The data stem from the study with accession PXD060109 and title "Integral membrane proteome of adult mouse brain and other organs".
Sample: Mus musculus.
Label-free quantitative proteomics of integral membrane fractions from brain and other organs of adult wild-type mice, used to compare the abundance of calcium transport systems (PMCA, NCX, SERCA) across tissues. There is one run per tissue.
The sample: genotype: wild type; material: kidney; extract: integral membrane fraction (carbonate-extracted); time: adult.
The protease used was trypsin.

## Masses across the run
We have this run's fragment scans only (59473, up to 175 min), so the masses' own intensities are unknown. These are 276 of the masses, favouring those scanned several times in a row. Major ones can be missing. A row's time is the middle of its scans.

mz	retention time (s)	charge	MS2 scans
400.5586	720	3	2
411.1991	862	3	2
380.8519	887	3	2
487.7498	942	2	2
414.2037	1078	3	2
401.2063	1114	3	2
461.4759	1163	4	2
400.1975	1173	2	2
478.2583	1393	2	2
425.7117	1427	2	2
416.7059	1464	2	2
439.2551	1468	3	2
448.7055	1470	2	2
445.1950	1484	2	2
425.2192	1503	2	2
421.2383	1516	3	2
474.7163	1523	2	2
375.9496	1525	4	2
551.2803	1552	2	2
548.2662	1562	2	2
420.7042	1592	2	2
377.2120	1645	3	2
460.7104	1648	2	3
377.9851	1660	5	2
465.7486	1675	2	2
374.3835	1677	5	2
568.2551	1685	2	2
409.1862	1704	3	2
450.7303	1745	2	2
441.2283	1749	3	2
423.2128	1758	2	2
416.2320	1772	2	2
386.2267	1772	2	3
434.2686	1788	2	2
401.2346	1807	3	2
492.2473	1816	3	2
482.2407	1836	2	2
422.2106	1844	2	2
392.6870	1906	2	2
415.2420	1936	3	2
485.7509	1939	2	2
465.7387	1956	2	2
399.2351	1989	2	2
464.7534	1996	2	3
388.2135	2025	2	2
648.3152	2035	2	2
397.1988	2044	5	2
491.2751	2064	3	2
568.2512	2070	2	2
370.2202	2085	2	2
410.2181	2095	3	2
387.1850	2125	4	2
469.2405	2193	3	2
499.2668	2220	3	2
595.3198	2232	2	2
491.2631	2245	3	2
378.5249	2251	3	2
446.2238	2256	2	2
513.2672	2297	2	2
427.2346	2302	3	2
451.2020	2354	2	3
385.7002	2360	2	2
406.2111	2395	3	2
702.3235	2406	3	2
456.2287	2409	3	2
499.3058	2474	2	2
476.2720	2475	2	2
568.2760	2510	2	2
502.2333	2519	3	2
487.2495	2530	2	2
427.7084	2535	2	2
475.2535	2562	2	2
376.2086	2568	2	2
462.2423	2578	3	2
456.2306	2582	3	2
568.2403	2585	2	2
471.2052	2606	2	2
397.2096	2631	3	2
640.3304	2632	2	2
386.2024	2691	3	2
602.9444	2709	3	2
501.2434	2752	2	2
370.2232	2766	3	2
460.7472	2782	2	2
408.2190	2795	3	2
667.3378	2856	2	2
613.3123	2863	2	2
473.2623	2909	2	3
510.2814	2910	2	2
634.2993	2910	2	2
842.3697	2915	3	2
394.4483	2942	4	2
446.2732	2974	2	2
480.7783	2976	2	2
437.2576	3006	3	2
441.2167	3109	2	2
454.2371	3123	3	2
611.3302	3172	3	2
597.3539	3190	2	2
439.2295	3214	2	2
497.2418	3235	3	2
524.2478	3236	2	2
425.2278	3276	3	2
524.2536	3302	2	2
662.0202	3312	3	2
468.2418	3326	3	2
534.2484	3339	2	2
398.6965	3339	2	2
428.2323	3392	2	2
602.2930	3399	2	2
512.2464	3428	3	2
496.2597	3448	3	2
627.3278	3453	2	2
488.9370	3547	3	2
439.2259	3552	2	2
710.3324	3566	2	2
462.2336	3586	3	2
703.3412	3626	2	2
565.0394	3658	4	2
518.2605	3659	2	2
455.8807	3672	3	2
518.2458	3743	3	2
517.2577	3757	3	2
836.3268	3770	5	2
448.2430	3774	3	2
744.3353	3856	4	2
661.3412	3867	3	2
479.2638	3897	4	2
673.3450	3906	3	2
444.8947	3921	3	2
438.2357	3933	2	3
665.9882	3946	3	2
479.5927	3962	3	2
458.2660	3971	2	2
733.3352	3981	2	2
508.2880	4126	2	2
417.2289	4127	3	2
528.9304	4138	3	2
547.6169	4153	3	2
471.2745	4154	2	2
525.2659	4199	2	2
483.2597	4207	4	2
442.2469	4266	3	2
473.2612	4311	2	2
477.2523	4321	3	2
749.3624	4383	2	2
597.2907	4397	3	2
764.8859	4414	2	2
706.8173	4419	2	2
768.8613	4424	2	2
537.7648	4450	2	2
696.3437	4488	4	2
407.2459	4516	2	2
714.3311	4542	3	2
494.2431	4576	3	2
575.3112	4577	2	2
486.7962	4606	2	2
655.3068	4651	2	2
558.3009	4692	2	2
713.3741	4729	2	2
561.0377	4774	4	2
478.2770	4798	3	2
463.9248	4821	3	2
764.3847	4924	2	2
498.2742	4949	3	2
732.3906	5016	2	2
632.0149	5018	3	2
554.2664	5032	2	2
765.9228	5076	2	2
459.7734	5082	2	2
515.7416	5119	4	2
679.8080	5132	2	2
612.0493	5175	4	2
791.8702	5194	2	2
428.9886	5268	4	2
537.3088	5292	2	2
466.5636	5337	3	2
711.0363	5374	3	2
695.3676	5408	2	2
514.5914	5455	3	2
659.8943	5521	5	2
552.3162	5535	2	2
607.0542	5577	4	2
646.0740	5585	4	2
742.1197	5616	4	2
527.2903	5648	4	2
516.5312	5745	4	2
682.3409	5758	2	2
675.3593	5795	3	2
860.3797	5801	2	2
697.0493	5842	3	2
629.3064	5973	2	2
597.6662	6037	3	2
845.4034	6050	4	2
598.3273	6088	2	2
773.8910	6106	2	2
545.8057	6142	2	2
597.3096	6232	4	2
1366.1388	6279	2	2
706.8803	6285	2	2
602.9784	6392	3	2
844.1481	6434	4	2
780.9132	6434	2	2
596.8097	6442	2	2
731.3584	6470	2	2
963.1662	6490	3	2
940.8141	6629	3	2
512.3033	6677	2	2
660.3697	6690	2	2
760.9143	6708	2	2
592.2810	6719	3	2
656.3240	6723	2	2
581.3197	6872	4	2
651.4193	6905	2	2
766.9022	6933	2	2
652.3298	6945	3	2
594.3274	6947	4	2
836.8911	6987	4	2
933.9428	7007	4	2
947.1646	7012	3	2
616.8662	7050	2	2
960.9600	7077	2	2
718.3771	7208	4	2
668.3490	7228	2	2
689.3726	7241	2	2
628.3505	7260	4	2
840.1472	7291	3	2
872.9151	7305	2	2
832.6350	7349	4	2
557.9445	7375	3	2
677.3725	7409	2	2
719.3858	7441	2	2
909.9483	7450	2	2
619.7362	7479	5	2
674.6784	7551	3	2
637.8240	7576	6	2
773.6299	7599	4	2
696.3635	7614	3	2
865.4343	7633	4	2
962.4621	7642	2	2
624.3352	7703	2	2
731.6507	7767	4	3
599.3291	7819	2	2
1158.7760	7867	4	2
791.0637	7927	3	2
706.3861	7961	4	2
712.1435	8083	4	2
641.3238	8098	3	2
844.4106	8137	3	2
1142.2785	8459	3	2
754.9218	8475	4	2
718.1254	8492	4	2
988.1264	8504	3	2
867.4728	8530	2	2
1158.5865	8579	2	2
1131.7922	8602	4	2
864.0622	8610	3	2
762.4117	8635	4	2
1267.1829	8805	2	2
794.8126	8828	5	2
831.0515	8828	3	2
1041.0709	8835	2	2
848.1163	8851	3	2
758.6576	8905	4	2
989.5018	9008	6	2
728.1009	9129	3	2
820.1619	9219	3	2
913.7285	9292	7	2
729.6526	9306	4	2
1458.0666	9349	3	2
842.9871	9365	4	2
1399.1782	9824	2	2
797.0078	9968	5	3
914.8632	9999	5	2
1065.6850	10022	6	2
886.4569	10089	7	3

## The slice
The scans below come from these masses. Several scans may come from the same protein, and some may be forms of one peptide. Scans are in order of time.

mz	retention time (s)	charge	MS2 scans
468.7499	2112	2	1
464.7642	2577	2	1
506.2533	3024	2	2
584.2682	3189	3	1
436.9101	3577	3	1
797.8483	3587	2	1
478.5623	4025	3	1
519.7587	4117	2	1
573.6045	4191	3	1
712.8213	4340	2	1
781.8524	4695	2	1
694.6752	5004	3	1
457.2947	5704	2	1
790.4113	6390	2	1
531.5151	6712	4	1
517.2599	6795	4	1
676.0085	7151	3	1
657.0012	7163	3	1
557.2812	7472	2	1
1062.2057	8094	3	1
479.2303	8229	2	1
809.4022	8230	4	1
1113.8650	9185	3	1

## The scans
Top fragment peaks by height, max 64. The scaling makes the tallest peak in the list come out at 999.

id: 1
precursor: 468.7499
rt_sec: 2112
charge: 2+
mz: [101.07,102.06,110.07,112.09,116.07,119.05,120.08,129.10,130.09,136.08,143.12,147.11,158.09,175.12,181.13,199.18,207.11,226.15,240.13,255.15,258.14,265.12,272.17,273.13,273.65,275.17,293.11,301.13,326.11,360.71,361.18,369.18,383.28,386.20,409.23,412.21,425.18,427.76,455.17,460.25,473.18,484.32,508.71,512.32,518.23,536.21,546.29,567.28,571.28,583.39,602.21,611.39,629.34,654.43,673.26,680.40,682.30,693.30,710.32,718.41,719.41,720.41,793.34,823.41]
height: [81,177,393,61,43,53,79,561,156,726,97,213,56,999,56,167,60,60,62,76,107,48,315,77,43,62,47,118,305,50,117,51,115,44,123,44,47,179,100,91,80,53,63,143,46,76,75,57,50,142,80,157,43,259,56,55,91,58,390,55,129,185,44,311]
Best hit: ILREVC[Trioxidation]R - 0.90
Annotation: y1 +R 175.12, y2 +C[Trioxidation] 326.11, y3 +V 425.18, y5 +RE 710.32, y6 +L 823.41, y6^2+ 412.21, b3 +ILR 383.28, b4 +E 512.32, b5 +V 611.39, y1-NH3 158.09, y4-H2O 536.21, y5-NH3 693.30, a2 199.18, a4 484.32, a5 583.39, imm E 102.06, imm R-NH3 112.09

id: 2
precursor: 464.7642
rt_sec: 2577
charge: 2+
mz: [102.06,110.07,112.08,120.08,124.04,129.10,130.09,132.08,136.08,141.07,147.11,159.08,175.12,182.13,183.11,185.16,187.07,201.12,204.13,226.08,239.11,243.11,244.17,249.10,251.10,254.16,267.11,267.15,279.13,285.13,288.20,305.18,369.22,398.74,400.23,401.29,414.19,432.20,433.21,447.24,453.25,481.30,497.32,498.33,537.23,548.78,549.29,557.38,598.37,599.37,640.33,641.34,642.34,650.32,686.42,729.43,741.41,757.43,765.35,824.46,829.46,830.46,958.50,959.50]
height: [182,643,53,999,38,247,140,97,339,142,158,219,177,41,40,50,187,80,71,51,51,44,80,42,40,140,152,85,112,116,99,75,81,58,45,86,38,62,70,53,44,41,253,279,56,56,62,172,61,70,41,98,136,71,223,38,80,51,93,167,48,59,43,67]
Best hit: NQEK[Formyl]ILR - 0.40; anything else - 0.60
Annotation: y1 +R 175.12, y2 +L 288.20, y3 +I 401.29, y4 +K[Formyl] 557.38, y5 +E 686.42, b2 +NQ 243.11, y6-H2O^2+ 398.74, b2-NH3 226.08, imm E 102.06

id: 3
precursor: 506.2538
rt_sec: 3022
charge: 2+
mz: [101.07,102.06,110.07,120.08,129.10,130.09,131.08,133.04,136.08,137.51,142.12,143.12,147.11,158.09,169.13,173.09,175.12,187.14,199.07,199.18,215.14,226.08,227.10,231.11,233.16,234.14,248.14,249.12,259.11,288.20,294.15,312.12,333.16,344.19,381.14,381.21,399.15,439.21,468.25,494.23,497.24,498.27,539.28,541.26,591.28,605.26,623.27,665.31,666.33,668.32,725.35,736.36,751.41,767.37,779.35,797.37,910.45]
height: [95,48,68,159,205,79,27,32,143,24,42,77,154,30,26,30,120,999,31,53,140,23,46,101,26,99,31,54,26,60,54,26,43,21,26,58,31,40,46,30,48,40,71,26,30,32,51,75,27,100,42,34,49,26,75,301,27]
Best hit: TIEQ[Deamidated]ASFSK - 0.99
Annotation: y1 +K 147.11, y2 +S 234.14, y3 +F 381.21, y4 +S 468.25, y5 +A 539.28, y6 +Q[Deamidated] 668.32, y7 +E 797.37, y8 +I 910.45, b2 +TI 215.14, y1-H2O 129.10, y1-NH3 130.09, y7-H2O 779.35, a2 187.14, imm E 102.06, imm F 120.08

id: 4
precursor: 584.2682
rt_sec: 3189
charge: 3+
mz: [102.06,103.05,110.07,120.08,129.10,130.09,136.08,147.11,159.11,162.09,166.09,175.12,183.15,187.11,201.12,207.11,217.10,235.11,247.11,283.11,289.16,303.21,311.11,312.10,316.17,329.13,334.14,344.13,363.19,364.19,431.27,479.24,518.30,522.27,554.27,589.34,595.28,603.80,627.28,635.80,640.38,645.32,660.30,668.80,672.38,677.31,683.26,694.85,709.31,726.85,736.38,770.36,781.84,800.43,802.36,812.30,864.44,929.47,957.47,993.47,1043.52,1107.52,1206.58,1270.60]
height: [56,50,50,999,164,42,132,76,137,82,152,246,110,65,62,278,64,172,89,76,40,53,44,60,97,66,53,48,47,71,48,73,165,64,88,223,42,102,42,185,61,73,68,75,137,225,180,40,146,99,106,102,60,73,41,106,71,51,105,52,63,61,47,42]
Best hit: FSVM[Oxidation]YNEQM[Oxidation]ASQKR - 0.99
Annotation: y1 +R 175.12, y2 +K 303.21, y3 +Q 431.27, y4 +S 518.30, y5 +A 589.34, y6 +M[Oxidation] 736.38, y7 +Q 864.44, y9 +NE 1107.52, y9^2+ 554.27, y10 +Y 1270.60, y10^2+ 635.80, y11^2+ +M[Oxidation] 709.31, y13^2+ +SV 802.36, b2 +FS 235.11, y6-CH4SO 672.38, y7-CH4SO 800.43, y8-CH4SO 929.47, y9-CH4SO 1043.52, y9-CH4SO^2+ 522.27, y10-CH4SO 1206.58, y10-CH4SO^2+ 603.80, y10-NH3^2+ 627.28, y11-CH4SO^2+ 677.31, y13-CH4SO^2+ 770.36, b2-H2O 217.10, b3-H2O 316.17, a2 207.11, internal SV-CO 159.11, internal SV 187.11, internal VM[Oxidation] 247.11, internal M[Oxidation]Y-CO 283.11, internal M[Oxidation]Y 311.11, imm E 102.06, imm F 120.08, imm Y 136.08

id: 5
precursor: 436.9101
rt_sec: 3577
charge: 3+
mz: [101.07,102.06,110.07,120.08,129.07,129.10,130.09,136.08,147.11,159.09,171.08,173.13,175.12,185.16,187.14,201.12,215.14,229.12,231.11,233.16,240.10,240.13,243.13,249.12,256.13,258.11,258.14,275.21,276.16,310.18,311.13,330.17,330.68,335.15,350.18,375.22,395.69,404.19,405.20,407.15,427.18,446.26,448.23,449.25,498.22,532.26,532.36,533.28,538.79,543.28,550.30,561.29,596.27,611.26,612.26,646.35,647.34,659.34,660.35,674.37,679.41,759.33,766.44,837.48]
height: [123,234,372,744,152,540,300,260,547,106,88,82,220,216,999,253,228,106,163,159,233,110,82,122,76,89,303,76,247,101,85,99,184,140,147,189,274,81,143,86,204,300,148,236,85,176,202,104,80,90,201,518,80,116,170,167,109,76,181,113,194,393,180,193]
Best hit: TIEQASFSK[Carbamidomethyl]LK - 0.70; anything else - 0.30
Annotation: y1 +K 147.11, y5 679.41, y6 +S 766.44, y7 +A 837.48, b2 +TI 215.14, b5 +EQA 543.28, y1-H2O 129.10, y1-NH3 130.09, y9-H2O^2+ 538.79, a2 187.14, imm Q 101.07, imm E 102.06, imm F 120.08

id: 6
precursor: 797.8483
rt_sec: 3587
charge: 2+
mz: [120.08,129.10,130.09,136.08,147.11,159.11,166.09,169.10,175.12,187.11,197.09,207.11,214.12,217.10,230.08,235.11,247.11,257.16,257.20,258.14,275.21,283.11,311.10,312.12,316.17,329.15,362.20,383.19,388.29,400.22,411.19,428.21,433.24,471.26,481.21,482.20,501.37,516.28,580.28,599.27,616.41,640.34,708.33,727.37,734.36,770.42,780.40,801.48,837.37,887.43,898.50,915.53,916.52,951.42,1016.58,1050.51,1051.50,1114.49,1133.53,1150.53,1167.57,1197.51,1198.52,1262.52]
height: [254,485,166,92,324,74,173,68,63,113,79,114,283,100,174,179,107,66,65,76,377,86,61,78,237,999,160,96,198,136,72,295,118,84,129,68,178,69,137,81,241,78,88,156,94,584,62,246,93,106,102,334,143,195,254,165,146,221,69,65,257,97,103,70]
Against scan 4, this peptide measures about 156.10 Da lighter. Shared peaks include that scan's b2. Shifted by that mass: that scan's y2 to 147.11 (y1 here), y4 to 362.20 (y3 here), y5 to 433.24 (y4 here), y6 to 580.28 (y5 here), y7 to 708.33 (y6 here).
Best hit: FSVM[Oxidation]YNEQM[Oxidation]ASQK - 0.99
Annotation: y1 +K 147.11, y3 +SQ 362.20, y4 +A 433.24, y5 +M[Oxidation] 580.28, y6 +Q 708.33, y7 +E 837.37, y8 +N 951.42, y9 +Y 1114.49, b2 +FS 235.11, b4 +VM[Oxidation] 481.21, y1-H2O 129.10, y1-NH3 130.09, y2-H2O 257.16, y2-NH3 258.14, y5-CH4SO 516.28, y8-CH4SO 887.43, y10-CH4SO 1197.51, b2-H2O 217.10, b3-H2O 316.17, a2 207.11, imm F 120.08, imm Y 136.08, y10-CH4SO iso1 1198.52

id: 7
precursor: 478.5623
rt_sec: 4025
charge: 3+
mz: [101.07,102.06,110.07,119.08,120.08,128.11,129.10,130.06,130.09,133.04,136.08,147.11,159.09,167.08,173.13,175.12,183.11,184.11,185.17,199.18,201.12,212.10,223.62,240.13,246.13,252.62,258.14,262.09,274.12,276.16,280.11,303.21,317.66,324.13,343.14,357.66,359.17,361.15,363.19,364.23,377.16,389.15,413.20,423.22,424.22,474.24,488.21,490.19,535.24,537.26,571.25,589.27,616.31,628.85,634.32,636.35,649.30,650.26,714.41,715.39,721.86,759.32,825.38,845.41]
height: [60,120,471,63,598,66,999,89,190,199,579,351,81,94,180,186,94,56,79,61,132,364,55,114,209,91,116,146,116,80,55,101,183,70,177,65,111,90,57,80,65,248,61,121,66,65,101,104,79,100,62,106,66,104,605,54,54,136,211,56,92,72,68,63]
Best hit: VTC[Carbamidomethyl]IDPNPNFEK - 0.99
Annotation: y1 +K 147.11, y2 +E 276.16, y3 +F 423.22, y4 +N 537.26, y5 +P 634.32, y5^2+ 317.66, y7 +PN 845.41, b2 +VT 201.12, b3 +C[Carbamidomethyl] 361.15, b4 +I 474.24, b5 +D 589.27, y1-H2O 129.10, y1-NH3 130.09, y2-H2O 258.14, y5-H2O 616.31, b2-H2O 183.11, b3-H2O 343.14, b5-H2O 571.25, a2 173.13, internal PNF 359.17, internal C[Carbamidomethyl]ID 389.15, internal PNFE 488.21, internal TC[Carbamidomethyl]ID 490.19, imm E 102.06, imm F 120.08, imm C(cam) 133.04

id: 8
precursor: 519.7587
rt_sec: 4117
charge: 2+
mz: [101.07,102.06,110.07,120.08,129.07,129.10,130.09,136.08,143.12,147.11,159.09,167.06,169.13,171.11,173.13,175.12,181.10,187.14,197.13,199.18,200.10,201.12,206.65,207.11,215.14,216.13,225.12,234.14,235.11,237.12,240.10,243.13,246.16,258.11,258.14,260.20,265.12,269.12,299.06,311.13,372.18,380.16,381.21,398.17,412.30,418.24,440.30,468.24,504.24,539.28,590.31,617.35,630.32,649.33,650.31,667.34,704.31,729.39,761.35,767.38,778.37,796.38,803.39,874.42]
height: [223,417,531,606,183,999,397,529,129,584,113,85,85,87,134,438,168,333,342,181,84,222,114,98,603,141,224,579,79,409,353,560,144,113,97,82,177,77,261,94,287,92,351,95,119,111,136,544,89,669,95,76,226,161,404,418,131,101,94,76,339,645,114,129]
Compared with scan 3, this peptide measures about 27.01 Da heavier. Recurring here: scan 3's y1, y2, y3, y4 and y5.
Best hit: [Formyl]-TIEQASFSK - 0.85; anything else - 0.15
Annotation: y1 +K 147.11, y2 +S 234.14, y3 +F 381.21, y4 +S 468.24, y5 +A 539.28, y6 +Q 667.34, y7 +E 796.38, b2 +[Formyl]-TI 243.13, b3 +E 372.18, y1-H2O 129.10, y1-NH3 130.09, y2-H2O 216.13, y6-H2O 649.33, y6-NH3 650.31, y7-H2O 778.37, b2-H2O 225.12, a1 102.06, a2 215.14, internal QA 200.10, internal SF-CO 207.11, internal SF 235.11, internal EQ-H2O 240.10, internal EQ 258.11, imm Q 101.07, imm F 120.08

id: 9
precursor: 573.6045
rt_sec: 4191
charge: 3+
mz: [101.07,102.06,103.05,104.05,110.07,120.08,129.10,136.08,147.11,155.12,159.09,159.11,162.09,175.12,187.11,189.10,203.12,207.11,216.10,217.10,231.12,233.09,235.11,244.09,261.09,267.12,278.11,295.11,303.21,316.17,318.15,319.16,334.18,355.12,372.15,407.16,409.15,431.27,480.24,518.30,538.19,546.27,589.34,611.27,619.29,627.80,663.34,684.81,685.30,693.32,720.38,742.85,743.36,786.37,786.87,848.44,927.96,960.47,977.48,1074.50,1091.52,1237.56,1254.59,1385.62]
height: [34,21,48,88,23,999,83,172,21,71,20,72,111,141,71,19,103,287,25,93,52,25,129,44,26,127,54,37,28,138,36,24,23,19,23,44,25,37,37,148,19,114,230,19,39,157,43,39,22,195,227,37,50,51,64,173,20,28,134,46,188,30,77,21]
Against scan 4, the neutral mass is about 31.99 Da lighter. The peaks in common include scan 4's b2, y1, y2, y3, y4 and y5. Moved by the same mass, divided by the ion's charge: scan 4's y11^2+ to 693.32, y13^2+ to 786.37.
Best hit: FSVMYNEQMASQKR - 0.99
Annotation: y1 +R 175.12, y2 +K 303.21, y3 +Q 431.27, y4 +S 518.30, y5 +A 589.34, y6 +M 720.38, y7 +Q 848.44, y8 +E 977.48, y9 +N 1091.52, y9^2+ 546.27, y10 +Y 1254.59, y10^2+ 627.80, y11 +M 1385.62, y11^2+ 693.32, y12^2+ +V 742.85, y13^2+ +S 786.37, b2 +FS 235.11, b3 +V 334.18, y8-H2O^2+ 480.24, y9-NH3 1074.50, y10-NH3 1237.56, y10-NH3^2+ 619.29, y11-NH3^2+ 684.81, b2-H2O 217.10, b3-H2O 316.17, a2 207.11, internal SV-CO 159.11, internal SV 187.11, internal VM-CO 203.12, internal SQ 216.10, internal VM 231.12, internal NE 244.09, internal MY-CO 267.12, internal YN 278.11, internal MY 295.11, internal SVM 318.15, internal NEQ 372.15, internal YNE 407.16, internal MYN 409.15, imm Q 101.07, imm E 102.06, imm M 104.05, imm F 120.08, imm Y 136.08, y12^2+ iso1 743.36, y13^2+ iso1 786.87

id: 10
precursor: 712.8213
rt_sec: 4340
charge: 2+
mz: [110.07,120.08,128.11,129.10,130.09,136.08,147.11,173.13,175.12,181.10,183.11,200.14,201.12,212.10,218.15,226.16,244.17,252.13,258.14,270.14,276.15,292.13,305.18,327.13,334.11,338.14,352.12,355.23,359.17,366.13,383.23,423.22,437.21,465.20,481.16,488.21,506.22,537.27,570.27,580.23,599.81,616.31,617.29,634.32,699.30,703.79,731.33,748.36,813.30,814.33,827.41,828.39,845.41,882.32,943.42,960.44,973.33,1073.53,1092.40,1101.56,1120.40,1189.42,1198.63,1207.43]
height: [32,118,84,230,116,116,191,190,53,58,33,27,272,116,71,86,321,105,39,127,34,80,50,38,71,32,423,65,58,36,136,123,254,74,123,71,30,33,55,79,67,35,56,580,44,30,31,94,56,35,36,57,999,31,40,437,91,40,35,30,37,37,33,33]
Relative to scan 7, this peptide measures about 9.04 Da lighter. Recurring here: scan 7's b2, y1, y2, y3, y4, y5 and y7. Moved by the same mass: that scan's b3 to 352.12, b4 to 465.20, b5 to 580.23.
Best hit: VTC[Trioxidation]IDPNPNFEK - 0.90
Annotation: y1 +K 147.11, y2 +E 276.15, y3 +F 423.22, y4 +N 537.27, y5 +P 634.32, y6 +N 748.36, y7 +P 845.41, y8 +D 960.44, y9 +I 1073.53, b2 +VT 201.12, b3 +C[Trioxidation] 352.12, b4 +I 465.20, b5 +D 580.23, y1-H2O 129.10, y1-NH3 130.09, y2-H2O 258.14, y5-H2O 616.31, y5-NH3 617.29, y6-NH3 731.33, y7-H2O 827.41, y7-NH3 828.39, y8-NH3 943.42, b2-H2O 183.11, b3-H2O 334.11, a2 173.13, a4 437.21, internal PN 212.10, internal DPN 327.13, internal PNF 359.17, internal TC[Trioxidation]I 366.13, internal TC[Trioxidation]ID 481.16, internal PNFE 488.21, internal PNPNF 570.27, internal PNPNFE 699.30, imm F 120.08

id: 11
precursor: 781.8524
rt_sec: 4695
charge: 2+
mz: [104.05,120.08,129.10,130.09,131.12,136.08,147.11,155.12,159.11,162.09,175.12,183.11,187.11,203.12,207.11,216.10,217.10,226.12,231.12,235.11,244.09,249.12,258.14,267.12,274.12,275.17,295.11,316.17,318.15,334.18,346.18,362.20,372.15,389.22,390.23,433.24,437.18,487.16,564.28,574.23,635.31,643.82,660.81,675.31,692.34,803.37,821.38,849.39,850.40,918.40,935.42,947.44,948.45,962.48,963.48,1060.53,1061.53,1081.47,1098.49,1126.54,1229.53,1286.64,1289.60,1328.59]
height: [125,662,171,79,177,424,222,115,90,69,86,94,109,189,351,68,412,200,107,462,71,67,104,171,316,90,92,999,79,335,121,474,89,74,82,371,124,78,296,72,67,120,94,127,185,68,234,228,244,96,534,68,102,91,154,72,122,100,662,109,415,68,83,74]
Against scan 6, this peptide measures about 31.99 Da lighter. Recurring here: scan 6's b2, y1, y3 and y4.
Best hit: FSVMYNEQMASQK - 0.99
Annotation: y1 +K 147.11, y2 +Q 275.17, y3 +S 362.20, y4 +A 433.24, y5 +M 564.28, y6 +Q 692.34, y7 +E 821.38, y8 +N 935.42, y9 +Y 1098.49, y10 +M 1229.53, y11 +V 1328.59, b2 +FS 235.11, b3 +V 334.18, y1-H2O 129.10, y1-NH3 130.09, y2-NH3 258.14, y6-NH3 675.31, y7-H2O 803.37, y8-NH3 918.40, y9-NH3 1081.47, b2-H2O 217.10, b3-H2O 316.17, a2 207.11, internal SV-CO 159.11, internal SV 187.11, internal VM-CO 203.12, internal SQ 216.10, internal VM 231.12, internal NE 244.09, internal MY-CO 267.12, internal MY 295.11, internal SVM 318.15, internal NEQ 372.15, imm M 104.05, imm F 120.08, imm Y 136.08

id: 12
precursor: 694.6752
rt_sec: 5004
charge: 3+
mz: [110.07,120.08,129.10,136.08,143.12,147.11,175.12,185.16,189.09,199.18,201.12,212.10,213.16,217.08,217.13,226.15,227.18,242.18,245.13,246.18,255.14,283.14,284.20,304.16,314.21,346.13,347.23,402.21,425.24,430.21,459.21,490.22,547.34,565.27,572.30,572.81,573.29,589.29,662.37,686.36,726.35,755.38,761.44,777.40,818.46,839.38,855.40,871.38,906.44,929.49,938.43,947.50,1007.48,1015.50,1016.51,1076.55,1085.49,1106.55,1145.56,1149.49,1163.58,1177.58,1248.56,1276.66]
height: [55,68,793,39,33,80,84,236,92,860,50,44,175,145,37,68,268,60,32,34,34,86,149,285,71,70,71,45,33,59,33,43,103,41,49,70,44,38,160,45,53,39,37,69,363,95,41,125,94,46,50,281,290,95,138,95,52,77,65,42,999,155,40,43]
Best hit: VLKPGGAFYFM[Oxidation]EHVADER - 0.99
Annotation: y1 +R 175.12, y2 +E 304.16, y4 +AD 490.22, y5 +V 589.29, y6 +H 726.35, y7 +E 855.40, y9 +FM[Oxidation] 1149.49, y15^2+ 871.38, b2 +VL 213.16, y8-CH4SO 938.43, y10-CH4SO 1248.56, y15-CH4SO^2+ 839.38, a2 185.16, imm H 110.07, imm F 120.08, imm Y 136.08
Further peaks fit a co-eluting peptide: LISEEGVDSLTVK, charge 2, m/z 695.38; its peaks: y1 147.11, b2 227.18, y2 246.18, b3 314.21, y3 347.23, y5 547.34, y6 662.37, y7 761.44, y8 818.46, y9 947.50, y10 1076.55, y11 1163.58, y12 1276.66

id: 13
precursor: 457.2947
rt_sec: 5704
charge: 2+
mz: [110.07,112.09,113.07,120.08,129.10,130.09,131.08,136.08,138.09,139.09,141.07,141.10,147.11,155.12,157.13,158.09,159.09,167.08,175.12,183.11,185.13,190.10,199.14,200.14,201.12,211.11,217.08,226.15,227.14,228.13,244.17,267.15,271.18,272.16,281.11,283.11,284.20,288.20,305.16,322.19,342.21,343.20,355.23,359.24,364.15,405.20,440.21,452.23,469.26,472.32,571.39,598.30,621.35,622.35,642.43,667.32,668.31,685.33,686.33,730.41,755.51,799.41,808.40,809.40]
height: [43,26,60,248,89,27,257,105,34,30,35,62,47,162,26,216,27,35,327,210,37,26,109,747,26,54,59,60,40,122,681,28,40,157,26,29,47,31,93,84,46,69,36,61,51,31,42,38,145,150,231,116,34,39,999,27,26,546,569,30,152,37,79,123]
Best hit: [Carbamidomethyl]-TLAVLALR - 0.85; anything else - 0.15
Annotation: y1 +R 175.12, y2 +L 288.20, y3 +A 359.24, y4 +L 472.32, y5 +V 571.39, y6 +A 642.43, y7 +L 755.51, b2 +[Carbamidomethyl]-TL 272.16, b3 +A 343.20, y1-NH3 158.09, y2-NH3 271.18, y3-NH3 342.21, a1 131.08, a2 244.17, internal LA-CO 157.13, internal LA 185.13, internal LAV 284.20, internal AVLA 355.23, imm R-NH3 112.09

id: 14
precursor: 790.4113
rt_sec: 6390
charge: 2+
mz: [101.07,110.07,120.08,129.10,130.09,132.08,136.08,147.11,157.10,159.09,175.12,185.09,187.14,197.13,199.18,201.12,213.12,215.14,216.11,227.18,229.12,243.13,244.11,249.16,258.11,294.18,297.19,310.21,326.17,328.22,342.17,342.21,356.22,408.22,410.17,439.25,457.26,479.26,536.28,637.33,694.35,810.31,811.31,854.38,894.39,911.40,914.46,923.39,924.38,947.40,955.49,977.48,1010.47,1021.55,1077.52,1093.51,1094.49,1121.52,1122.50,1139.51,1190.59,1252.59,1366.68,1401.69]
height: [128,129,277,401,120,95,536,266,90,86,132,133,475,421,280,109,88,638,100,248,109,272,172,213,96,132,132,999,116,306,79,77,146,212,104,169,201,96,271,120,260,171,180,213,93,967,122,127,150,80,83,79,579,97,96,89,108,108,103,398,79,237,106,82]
Best hit: LTLLEVGC[Carbamidomethyl]GTGANFK - 0.99
Annotation: y1 +K 147.11, y2 +F 294.18, y3 +N 408.22, y4 +A 479.26, y5 +G 536.28, y6 +T 637.33, y7 +G 694.35, y8 +C[Carbamidomethyl] 854.38, y9 +G 911.40, y10 +V 1010.47, y11 +E 1139.51, y12 +L 1252.59, b2 +LT 215.14, b3 +L 328.22, y1-H2O 129.10, y1-NH3 130.09, b2-H2O 197.13, b3-H2O 310.21, a2 187.14, internal VG 157.10, internal LL-CO 199.18, internal EV-CO 201.12, internal LL 227.18, internal EV 229.12, internal LE 243.13, internal LLE 356.22, internal TLLE 457.26, imm F 120.08

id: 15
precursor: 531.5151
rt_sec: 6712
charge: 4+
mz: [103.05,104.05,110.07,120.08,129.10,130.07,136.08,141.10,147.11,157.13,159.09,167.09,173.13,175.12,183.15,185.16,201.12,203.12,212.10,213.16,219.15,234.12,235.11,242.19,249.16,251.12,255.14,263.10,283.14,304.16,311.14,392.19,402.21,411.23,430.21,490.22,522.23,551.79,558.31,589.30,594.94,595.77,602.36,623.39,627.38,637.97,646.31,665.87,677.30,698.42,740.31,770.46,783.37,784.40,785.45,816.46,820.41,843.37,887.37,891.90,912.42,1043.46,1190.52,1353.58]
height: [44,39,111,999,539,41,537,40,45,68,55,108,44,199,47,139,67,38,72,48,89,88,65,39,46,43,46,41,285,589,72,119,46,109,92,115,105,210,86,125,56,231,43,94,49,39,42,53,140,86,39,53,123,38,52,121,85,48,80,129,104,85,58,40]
Compared with scan 12, the neutral mass is about 41.03 Da heavier. Recurring here: scan 12's b2, y1, y2, y4 and y5. Moved by the same mass, divided by the ion's charge: that scan's y9 to 1190.52, y15^2+ to 891.90.
Best hit: VLKPGGAFYFMEH[Carbamidomethyl]VADER - 0.75; anything else - 0.25
Annotation: y1 +R 175.12, y2 +E 304.16, y4 +AD 490.22, y5 +V 589.30, y6 +H[Carbamidomethyl] 783.37, y6^2+ 392.19, y7 +E 912.42, y8 +M 1043.46, y8^2+ 522.23, y9 +F 1190.52, y9^2+ 595.77, y10 +Y 1353.58, y10^2+ 677.30, y14^2+ 843.37, y15^2+ +P 891.90, y15^3+ 594.94, b2 +VL 213.16, b7 623.39, b8 +F 770.46, a2 185.16, internal PGG 212.10, internal LK 242.19, internal PGGA 283.14, internal FY 311.14, internal PGGAF 430.21, imm M 104.05, imm H 110.07, imm F 120.08, imm Y 136.08

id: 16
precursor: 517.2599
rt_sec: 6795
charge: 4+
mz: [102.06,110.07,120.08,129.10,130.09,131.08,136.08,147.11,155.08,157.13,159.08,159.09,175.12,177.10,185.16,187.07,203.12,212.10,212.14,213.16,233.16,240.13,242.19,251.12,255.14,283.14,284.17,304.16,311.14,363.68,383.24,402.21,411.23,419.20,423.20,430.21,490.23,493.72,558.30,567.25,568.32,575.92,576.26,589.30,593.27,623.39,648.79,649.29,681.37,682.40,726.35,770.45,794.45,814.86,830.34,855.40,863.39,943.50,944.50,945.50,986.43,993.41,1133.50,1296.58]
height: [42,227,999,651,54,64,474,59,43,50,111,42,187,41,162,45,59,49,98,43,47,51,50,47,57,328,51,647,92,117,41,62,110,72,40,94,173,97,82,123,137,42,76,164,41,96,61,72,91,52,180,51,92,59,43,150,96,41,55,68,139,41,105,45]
Compared with scan 12, this peptide measures about 15.99 Da lighter. Shared peaks include scan 12's b2, y1, y2, y4, y5, y6 and y7. Moved by the same mass, divided by the ion's charge: that scan's y9 to 1133.50, y15^2+ to 863.39.
Best hit: VLKPGGAFYFMEHVADER - 0.99
Annotation: y1 +R 175.12, y2 +E 304.16, y3 +D 419.20, y4 +A 490.23, y5 +V 589.30, y6 +H 726.35, y6^2+ 363.68, y7 +E 855.40, y8 +M 986.43, y8^2+ 493.72, y9 +F 1133.50, y9^2+ 567.25, y10 +Y 1296.58, y10^2+ 648.79, y14^2+ 814.86, y15^2+ +P 863.39, y15^3+ 575.92, b2 +VL 213.16, b7 623.39, b8 +F 770.45, a2 185.16, internal PG 155.08, internal AD-CO 159.08, internal AD 187.07, internal PGG 212.10, internal LK 242.19, internal PGGA 283.14, internal FY 311.14, internal PGGAF 430.21, internal PGGAFY 593.27, imm E 102.06, imm H 110.07, imm F 120.08, imm Y 136.08, y15^3+ iso1 576.26

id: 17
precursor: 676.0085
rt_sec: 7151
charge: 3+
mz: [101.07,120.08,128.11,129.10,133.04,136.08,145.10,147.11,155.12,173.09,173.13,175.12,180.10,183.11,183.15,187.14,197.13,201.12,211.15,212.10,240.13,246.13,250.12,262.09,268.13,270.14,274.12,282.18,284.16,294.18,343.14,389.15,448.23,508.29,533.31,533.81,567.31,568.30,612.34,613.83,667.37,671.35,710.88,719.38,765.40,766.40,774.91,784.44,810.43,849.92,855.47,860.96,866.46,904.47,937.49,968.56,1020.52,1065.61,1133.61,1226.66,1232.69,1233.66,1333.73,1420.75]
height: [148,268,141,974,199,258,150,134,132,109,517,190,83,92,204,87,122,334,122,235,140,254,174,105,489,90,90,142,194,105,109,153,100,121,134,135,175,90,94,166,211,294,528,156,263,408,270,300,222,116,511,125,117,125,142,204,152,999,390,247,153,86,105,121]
Best hit: VTC[Carbamidomethyl]IDPNPNFEK[Carbamidomethyl]FLFK - 0.30; VTC[Carbamidomethyl]IDPNPNFE[Carbamidomethyl]KFLFK - 0.05; anything else - 0.65
The doubt is over which residue is modified.
Annotation (best match): y1 +K 147.11, y2 +F 294.18, y7^2+ 508.29, y9 +PN 1226.66, y9^2+ 613.83, y11^2+ +PN 719.38, b2 +VT 201.12, y1-H2O 129.10, b2-H2O 183.11, b3-H2O 343.14, a2 173.13, internal C[Carbamidomethyl]ID 389.15, imm F 120.08, imm C(cam) 133.04

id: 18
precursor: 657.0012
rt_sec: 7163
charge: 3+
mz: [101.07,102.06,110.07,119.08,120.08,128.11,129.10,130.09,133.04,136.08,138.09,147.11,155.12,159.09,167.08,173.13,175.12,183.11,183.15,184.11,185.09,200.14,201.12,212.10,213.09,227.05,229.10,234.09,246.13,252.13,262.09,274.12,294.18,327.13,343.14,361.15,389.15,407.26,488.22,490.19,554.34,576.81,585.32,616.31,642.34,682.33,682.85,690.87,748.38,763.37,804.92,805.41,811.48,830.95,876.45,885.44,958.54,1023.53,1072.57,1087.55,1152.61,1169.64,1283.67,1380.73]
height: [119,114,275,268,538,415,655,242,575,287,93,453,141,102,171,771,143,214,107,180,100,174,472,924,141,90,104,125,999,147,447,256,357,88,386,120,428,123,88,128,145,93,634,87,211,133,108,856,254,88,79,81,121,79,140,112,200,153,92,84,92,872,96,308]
Relative to scan 7, the neutral mass is about 535.32 Da heavier. Recurring here: that scan's b2, b3 and y1. Moved by the same mass, divided by the ion's charge: that scan's y2 to 811.48 (y6 here), y3 to 958.54 (y7 here), y4 to 1072.57 (y8 here), y5 to 1169.64 (y9 here), y5^2+ to 585.32 (y9^2+ here).
Best hit: VTC[Carbamidomethyl]IDPNPNFEKFLFK - 0.99
Annotation: y1 +K 147.11, y2 +F 294.18, y3 +L 407.26, y4 +F 554.34, y6 +EK 811.48, y7 +F 958.54, y8 +N 1072.57, y9 +P 1169.64, y9^2+ 585.32, y10 +N 1283.67, y10^2+ 642.34, y11 +P 1380.73, y11^2+ 690.87, y12^2+ +D 748.38, y13^2+ +I 804.92, b2 +VT 201.12, b3 +C[Carbamidomethyl] 361.15, y1-H2O 129.10, y1-NH3 130.09, y9-NH3 1152.61, y9-NH3^2+ 576.81, b2-H2O 183.11, b3-H2O 343.14, a2 173.13, internal PN-CO 184.11, internal DP-CO 185.09, internal PN 212.10, internal DP 213.09, internal TC[Carbamidomethyl]-CO 234.09, internal C[Carbamidomethyl]I-CO 246.13, internal TC[Carbamidomethyl] 262.09, internal C[Carbamidomethyl]I 274.12, internal DPN 327.13, internal C[Carbamidomethyl]ID 389.15, internal PNFE 488.22, internal TC[Carbamidomethyl]ID 490.19, internal PNFEK 616.31, imm E 102.06, imm F 120.08, imm C(cam) 133.04

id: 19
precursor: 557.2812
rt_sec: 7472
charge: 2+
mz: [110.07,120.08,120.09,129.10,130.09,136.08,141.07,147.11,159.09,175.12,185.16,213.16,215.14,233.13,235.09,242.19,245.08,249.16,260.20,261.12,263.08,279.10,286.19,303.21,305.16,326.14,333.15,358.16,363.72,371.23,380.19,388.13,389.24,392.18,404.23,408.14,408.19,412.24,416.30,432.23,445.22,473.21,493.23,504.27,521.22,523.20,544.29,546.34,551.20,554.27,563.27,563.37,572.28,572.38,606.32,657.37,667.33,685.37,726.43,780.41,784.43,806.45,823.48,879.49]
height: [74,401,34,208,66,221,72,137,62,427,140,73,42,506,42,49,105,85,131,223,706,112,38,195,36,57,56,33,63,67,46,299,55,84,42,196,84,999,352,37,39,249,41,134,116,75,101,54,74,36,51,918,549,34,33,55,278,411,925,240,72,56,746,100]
Best hit: C[Pyro-carbamidomethyl]FPYFLKR - 0.75; anything else - 0.25
Annotation: y1 +R 175.12, y2 +K 303.21, y3 +L 416.30, y4 +F 563.37, y5 +Y 726.43, y5^2+ 363.72, y6 +P 823.48, y6^2+ 412.24, b3 +C[Pyro-carbamidomethyl]FP 388.13, b4 +Y 551.20, y2-NH3 286.19, y4-NH3 546.34, y6-NH3 806.45, a2 263.08, a4 523.20, internal PY-CO 233.13, internal LK 242.19, internal PY 261.12, internal FPY 408.19, imm F 120.08, imm Y 136.08

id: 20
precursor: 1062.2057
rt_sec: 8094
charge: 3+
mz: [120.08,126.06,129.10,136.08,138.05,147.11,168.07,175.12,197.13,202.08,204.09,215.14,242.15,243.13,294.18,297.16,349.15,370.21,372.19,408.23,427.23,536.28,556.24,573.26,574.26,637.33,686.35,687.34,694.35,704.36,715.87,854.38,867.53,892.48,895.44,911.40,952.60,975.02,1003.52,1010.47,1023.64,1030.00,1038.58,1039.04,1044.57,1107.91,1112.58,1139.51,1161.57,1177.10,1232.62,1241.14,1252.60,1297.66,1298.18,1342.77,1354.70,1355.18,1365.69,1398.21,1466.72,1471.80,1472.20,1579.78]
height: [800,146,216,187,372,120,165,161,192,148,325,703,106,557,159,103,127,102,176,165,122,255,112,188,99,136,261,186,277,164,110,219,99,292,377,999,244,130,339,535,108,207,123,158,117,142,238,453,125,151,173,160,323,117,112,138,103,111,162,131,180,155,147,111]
Relative to scan 14, this peptide measures about 1604.79 Da heavier. Recurring here: that scan's y5, y6, y7, y8, y9, y10, y11 and y12.
Best hit: ELFSNLQEFAGPSGKLTLLEVGC[Carbamidomethyl]GTGANFK - 0.99
Annotation: y1 +K 147.11, y2 +F 294.18, y3 +N 408.23, y5 +GA 536.28, y6 +T 637.33, y7 +G 694.35, y8 +C[Carbamidomethyl] 854.38, y9 +G 911.40, y10 +V 1010.47, y11 +E 1139.51, y12 +L 1252.60, y13 +L 1365.69, y14 +T 1466.72, y19^2+ 975.02, y20^2+ +G 1003.52, y21^2+ +A 1039.04, y22^2+ +F 1112.58, y23^2+ +E 1177.10, y24^2+ +Q 1241.14, y25^2+ +L 1297.66, y26^2+ +N 1354.70, y27^2+ +S 1398.21, b2 +EL 243.13, b6 704.36, y1-H2O 129.10, y24-NH3^2+ 1232.62, b3-H2O 372.19, b5-H2O 573.26, b5-NH3 574.26, b6-H2O 686.35, b6-NH3 687.34, b10-H2O 1161.57, a2 215.14, internal SN 202.08, internal LQ 242.15, internal FSN 349.15, internal PSGK 370.21, imm F 120.08

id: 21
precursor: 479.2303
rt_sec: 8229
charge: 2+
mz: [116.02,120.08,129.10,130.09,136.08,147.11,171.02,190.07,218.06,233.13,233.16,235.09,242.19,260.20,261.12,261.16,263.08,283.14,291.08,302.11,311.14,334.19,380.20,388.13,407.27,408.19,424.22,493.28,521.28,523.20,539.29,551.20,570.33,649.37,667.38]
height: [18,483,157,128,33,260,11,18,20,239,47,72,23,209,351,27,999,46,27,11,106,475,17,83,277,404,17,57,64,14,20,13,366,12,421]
Best hit: C[Pyro-carbamidomethyl]FPYFLK - 0.75; anything else - 0.25
Annotation: y1 +K 147.11, y2 +L 260.20, y3 +F 407.27, y4 +Y 570.33, y5 +P 667.38, y5^2+ 334.19, b2 +C[Pyro-carbamidomethyl]F 291.08, b3 +P 388.13, b4 +Y 551.20, y1-H2O 129.10, y1-NH3 130.09, y2-H2O 242.19, a1 116.02, a2 263.08, a4 523.20, internal PY-CO 233.13, internal FL-CO 233.16, internal PY 261.12, internal FL 261.16, internal YF-CO 283.14, internal YF 311.14, internal FPY 408.19, internal YFL 424.22, internal PYFL 521.28, imm F 120.08, imm Y 136.08

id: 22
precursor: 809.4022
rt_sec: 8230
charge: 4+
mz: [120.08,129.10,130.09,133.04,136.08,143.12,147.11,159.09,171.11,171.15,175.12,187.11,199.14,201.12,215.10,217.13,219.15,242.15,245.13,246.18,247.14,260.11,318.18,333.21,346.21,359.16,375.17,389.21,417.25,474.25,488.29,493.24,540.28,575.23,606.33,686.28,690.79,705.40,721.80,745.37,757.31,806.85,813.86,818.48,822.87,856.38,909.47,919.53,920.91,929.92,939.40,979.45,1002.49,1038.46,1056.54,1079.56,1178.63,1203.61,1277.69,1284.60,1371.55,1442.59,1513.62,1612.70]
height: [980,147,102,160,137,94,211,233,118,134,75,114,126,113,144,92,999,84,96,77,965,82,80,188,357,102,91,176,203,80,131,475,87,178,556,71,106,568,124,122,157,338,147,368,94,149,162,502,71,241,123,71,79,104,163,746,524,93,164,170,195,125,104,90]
Best hit: FVVAAGEDMHQVTDGSVDVVVC[Carbamidomethyl]TLVLC[Carbamidomethyl]SVK - 0.99
Annotation: y1 +K 147.11, y2 +V 246.18, y3 +S 333.21, y4 +C[Carbamidomethyl] 493.24, y5 +L 606.33, y6 +V 705.40, y7 +L 818.48, y8 +T 919.53, y9 +C[Carbamidomethyl] 1079.56, y9^2+ 540.28, y10 +V 1178.63, y11 +V 1277.69, b2 +FV 247.14, b3 +V 346.21, b4 +A 417.25, b5 +A 488.29, b12 1284.60, b16^2+ 822.87, b18^2+ +VD 929.92, b19^2+ +V 979.45, y1-H2O 129.10, y1-NH3 130.09, b16-H2O^2+ 813.86, b18-H2O^2+ 920.91, a2 219.15, internal VA-CO 143.12, internal VA 171.11, internal VV-CO 171.15, internal SV 187.11, internal VV 199.14, internal VT 201.12, internal VD 215.10, internal VAA 242.15, internal DGSV 359.16, internal C[Carbamidomethyl]TL 375.17, imm F 120.08, imm C(cam) 133.04

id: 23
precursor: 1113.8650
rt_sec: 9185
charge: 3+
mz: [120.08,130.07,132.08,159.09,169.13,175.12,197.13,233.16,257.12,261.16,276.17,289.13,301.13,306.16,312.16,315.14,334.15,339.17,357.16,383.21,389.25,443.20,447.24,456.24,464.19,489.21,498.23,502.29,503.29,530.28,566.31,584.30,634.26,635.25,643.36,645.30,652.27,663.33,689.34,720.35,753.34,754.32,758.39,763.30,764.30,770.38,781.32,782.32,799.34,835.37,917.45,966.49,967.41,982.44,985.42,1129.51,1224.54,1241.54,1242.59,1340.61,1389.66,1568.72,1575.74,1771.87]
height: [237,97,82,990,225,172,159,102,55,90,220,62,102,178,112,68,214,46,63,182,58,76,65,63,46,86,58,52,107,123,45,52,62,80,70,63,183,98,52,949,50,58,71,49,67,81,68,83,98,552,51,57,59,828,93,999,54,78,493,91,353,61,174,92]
Best hit: STWNYFWQQVLDPVWFLFFDGC[Carbamidomethyl]NLTR - 0.99
Annotation: y1 +R 175.12, y2 +T 276.17, y3 +L 389.25, y4 +N 503.29, y5 +C[Carbamidomethyl] 663.33, y6 +G 720.35, y7 +D 835.37, y8 +F 982.44, y9 +F 1129.51, y10 +L 1242.59, y11 +F 1389.66, y12 +W 1575.74, y14 +PV 1771.87, b4 489.21, b5 +Y 652.27, b6 +F 799.34, b7 +W 985.42, b9 +QQ 1241.54, b10 +V 1340.61, b12 +LD 1568.72, b3-H2O 357.16, b5-H2O 634.26, b5-NH3 635.25, b6-H2O 781.32, b6-NH3 782.32, b7-H2O 967.41, internal PV-CO 169.13, internal PV 197.13, internal FL-CO 233.16, internal QQ 257.12, internal FL 261.16, internal WN 301.13, internal FW-CO 306.16, internal DPV 312.16, internal WQ 315.14, internal FW 334.15, internal PVW 383.21, internal WQQ 443.20, internal WFL 447.24, internal QVLD 456.24, internal WNY 464.19, internal DPVW 498.23, internal PVWF 530.28, internal PVWFL 643.36, imm F 120.08, imm W 159.09

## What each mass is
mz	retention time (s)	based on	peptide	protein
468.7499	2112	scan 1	ILREVC[Trioxidation]R	Tmt1a
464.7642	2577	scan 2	NQEK[Formyl]ILR (only a guess)	Tmt1a, if the peptide is right
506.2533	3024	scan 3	TIEQ[Deamidated]ASFSK	Tmt1a
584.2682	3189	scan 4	FSVM[Oxidation]YNEQM[Oxidation]ASQKR	Tmt1a
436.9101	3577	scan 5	TIEQASFSK[Carbamidomethyl]LK (uncertain)	Tmt1a, if the peptide is right
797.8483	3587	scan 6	FSVM[Oxidation]YNEQM[Oxidation]ASQK	Tmt1a
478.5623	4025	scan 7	VTC[Carbamidomethyl]IDPNPNFEK	Tmt1a
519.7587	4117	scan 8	[Formyl]-TIEQASFSK	Tmt1a
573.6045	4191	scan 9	FSVMYNEQMASQKR	Tmt1a
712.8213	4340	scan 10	VTC[Trioxidation]IDPNPNFEK	Tmt1a
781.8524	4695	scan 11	FSVMYNEQMASQK	Tmt1a
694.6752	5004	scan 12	VLKPGGAFYFM[Oxidation]EHVADER	Tmt1a
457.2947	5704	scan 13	[Carbamidomethyl]-TLAVLALR	Tmt1a
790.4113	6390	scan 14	LTLLEVGC[Carbamidomethyl]GTGANFK	Tmt1a
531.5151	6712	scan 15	VLKPGGAFYFMEH[Carbamidomethyl]VADER (uncertain)	Tmt1a, if the peptide is right
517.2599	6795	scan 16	VLKPGGAFYFMEHVADER	Tmt1a
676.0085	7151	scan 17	VTC[Carbamidomethyl]IDPNPNFEK[Carbamidomethyl]FLFK (only a guess)	Tmt1a, if the peptide is right
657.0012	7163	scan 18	VTC[Carbamidomethyl]IDPNPNFEKFLFK	Tmt1a
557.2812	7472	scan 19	C[Pyro-carbamidomethyl]FPYFLKR (uncertain)	Tmt1a, if the peptide is right
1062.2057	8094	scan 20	ELFSNLQEFAGPSGKLTLLEVGC[Carbamidomethyl]GTGANFK	Tmt1a
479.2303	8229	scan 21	C[Pyro-carbamidomethyl]FPYFLK (uncertain)	Tmt1a, if the peptide is right
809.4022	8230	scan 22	FVVAAGEDMHQVTDGSVDVVVC[Carbamidomethyl]TLVLC[Carbamidomethyl]SVK	Tmt1a
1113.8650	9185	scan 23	STWNYFWQQVLDPVWFLFFDGC[Carbamidomethyl]NLTR	Tmt1a

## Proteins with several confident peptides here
- Scans 1, 3, 4, 6, 7, 8, 9, 10, 11, 12, 13, 14, 16, 18, 20, 22 and 23: 12 peptides of Methyltransferase like 7A1 (Tmt1a, Q8C6B0). These scans cover residues 2-9, 43-86, 94-109, 122-151, 156-206 and 211-219 of its 244 residues. Scans 2, 5, 15, 17, 19 and 21 may belong here too.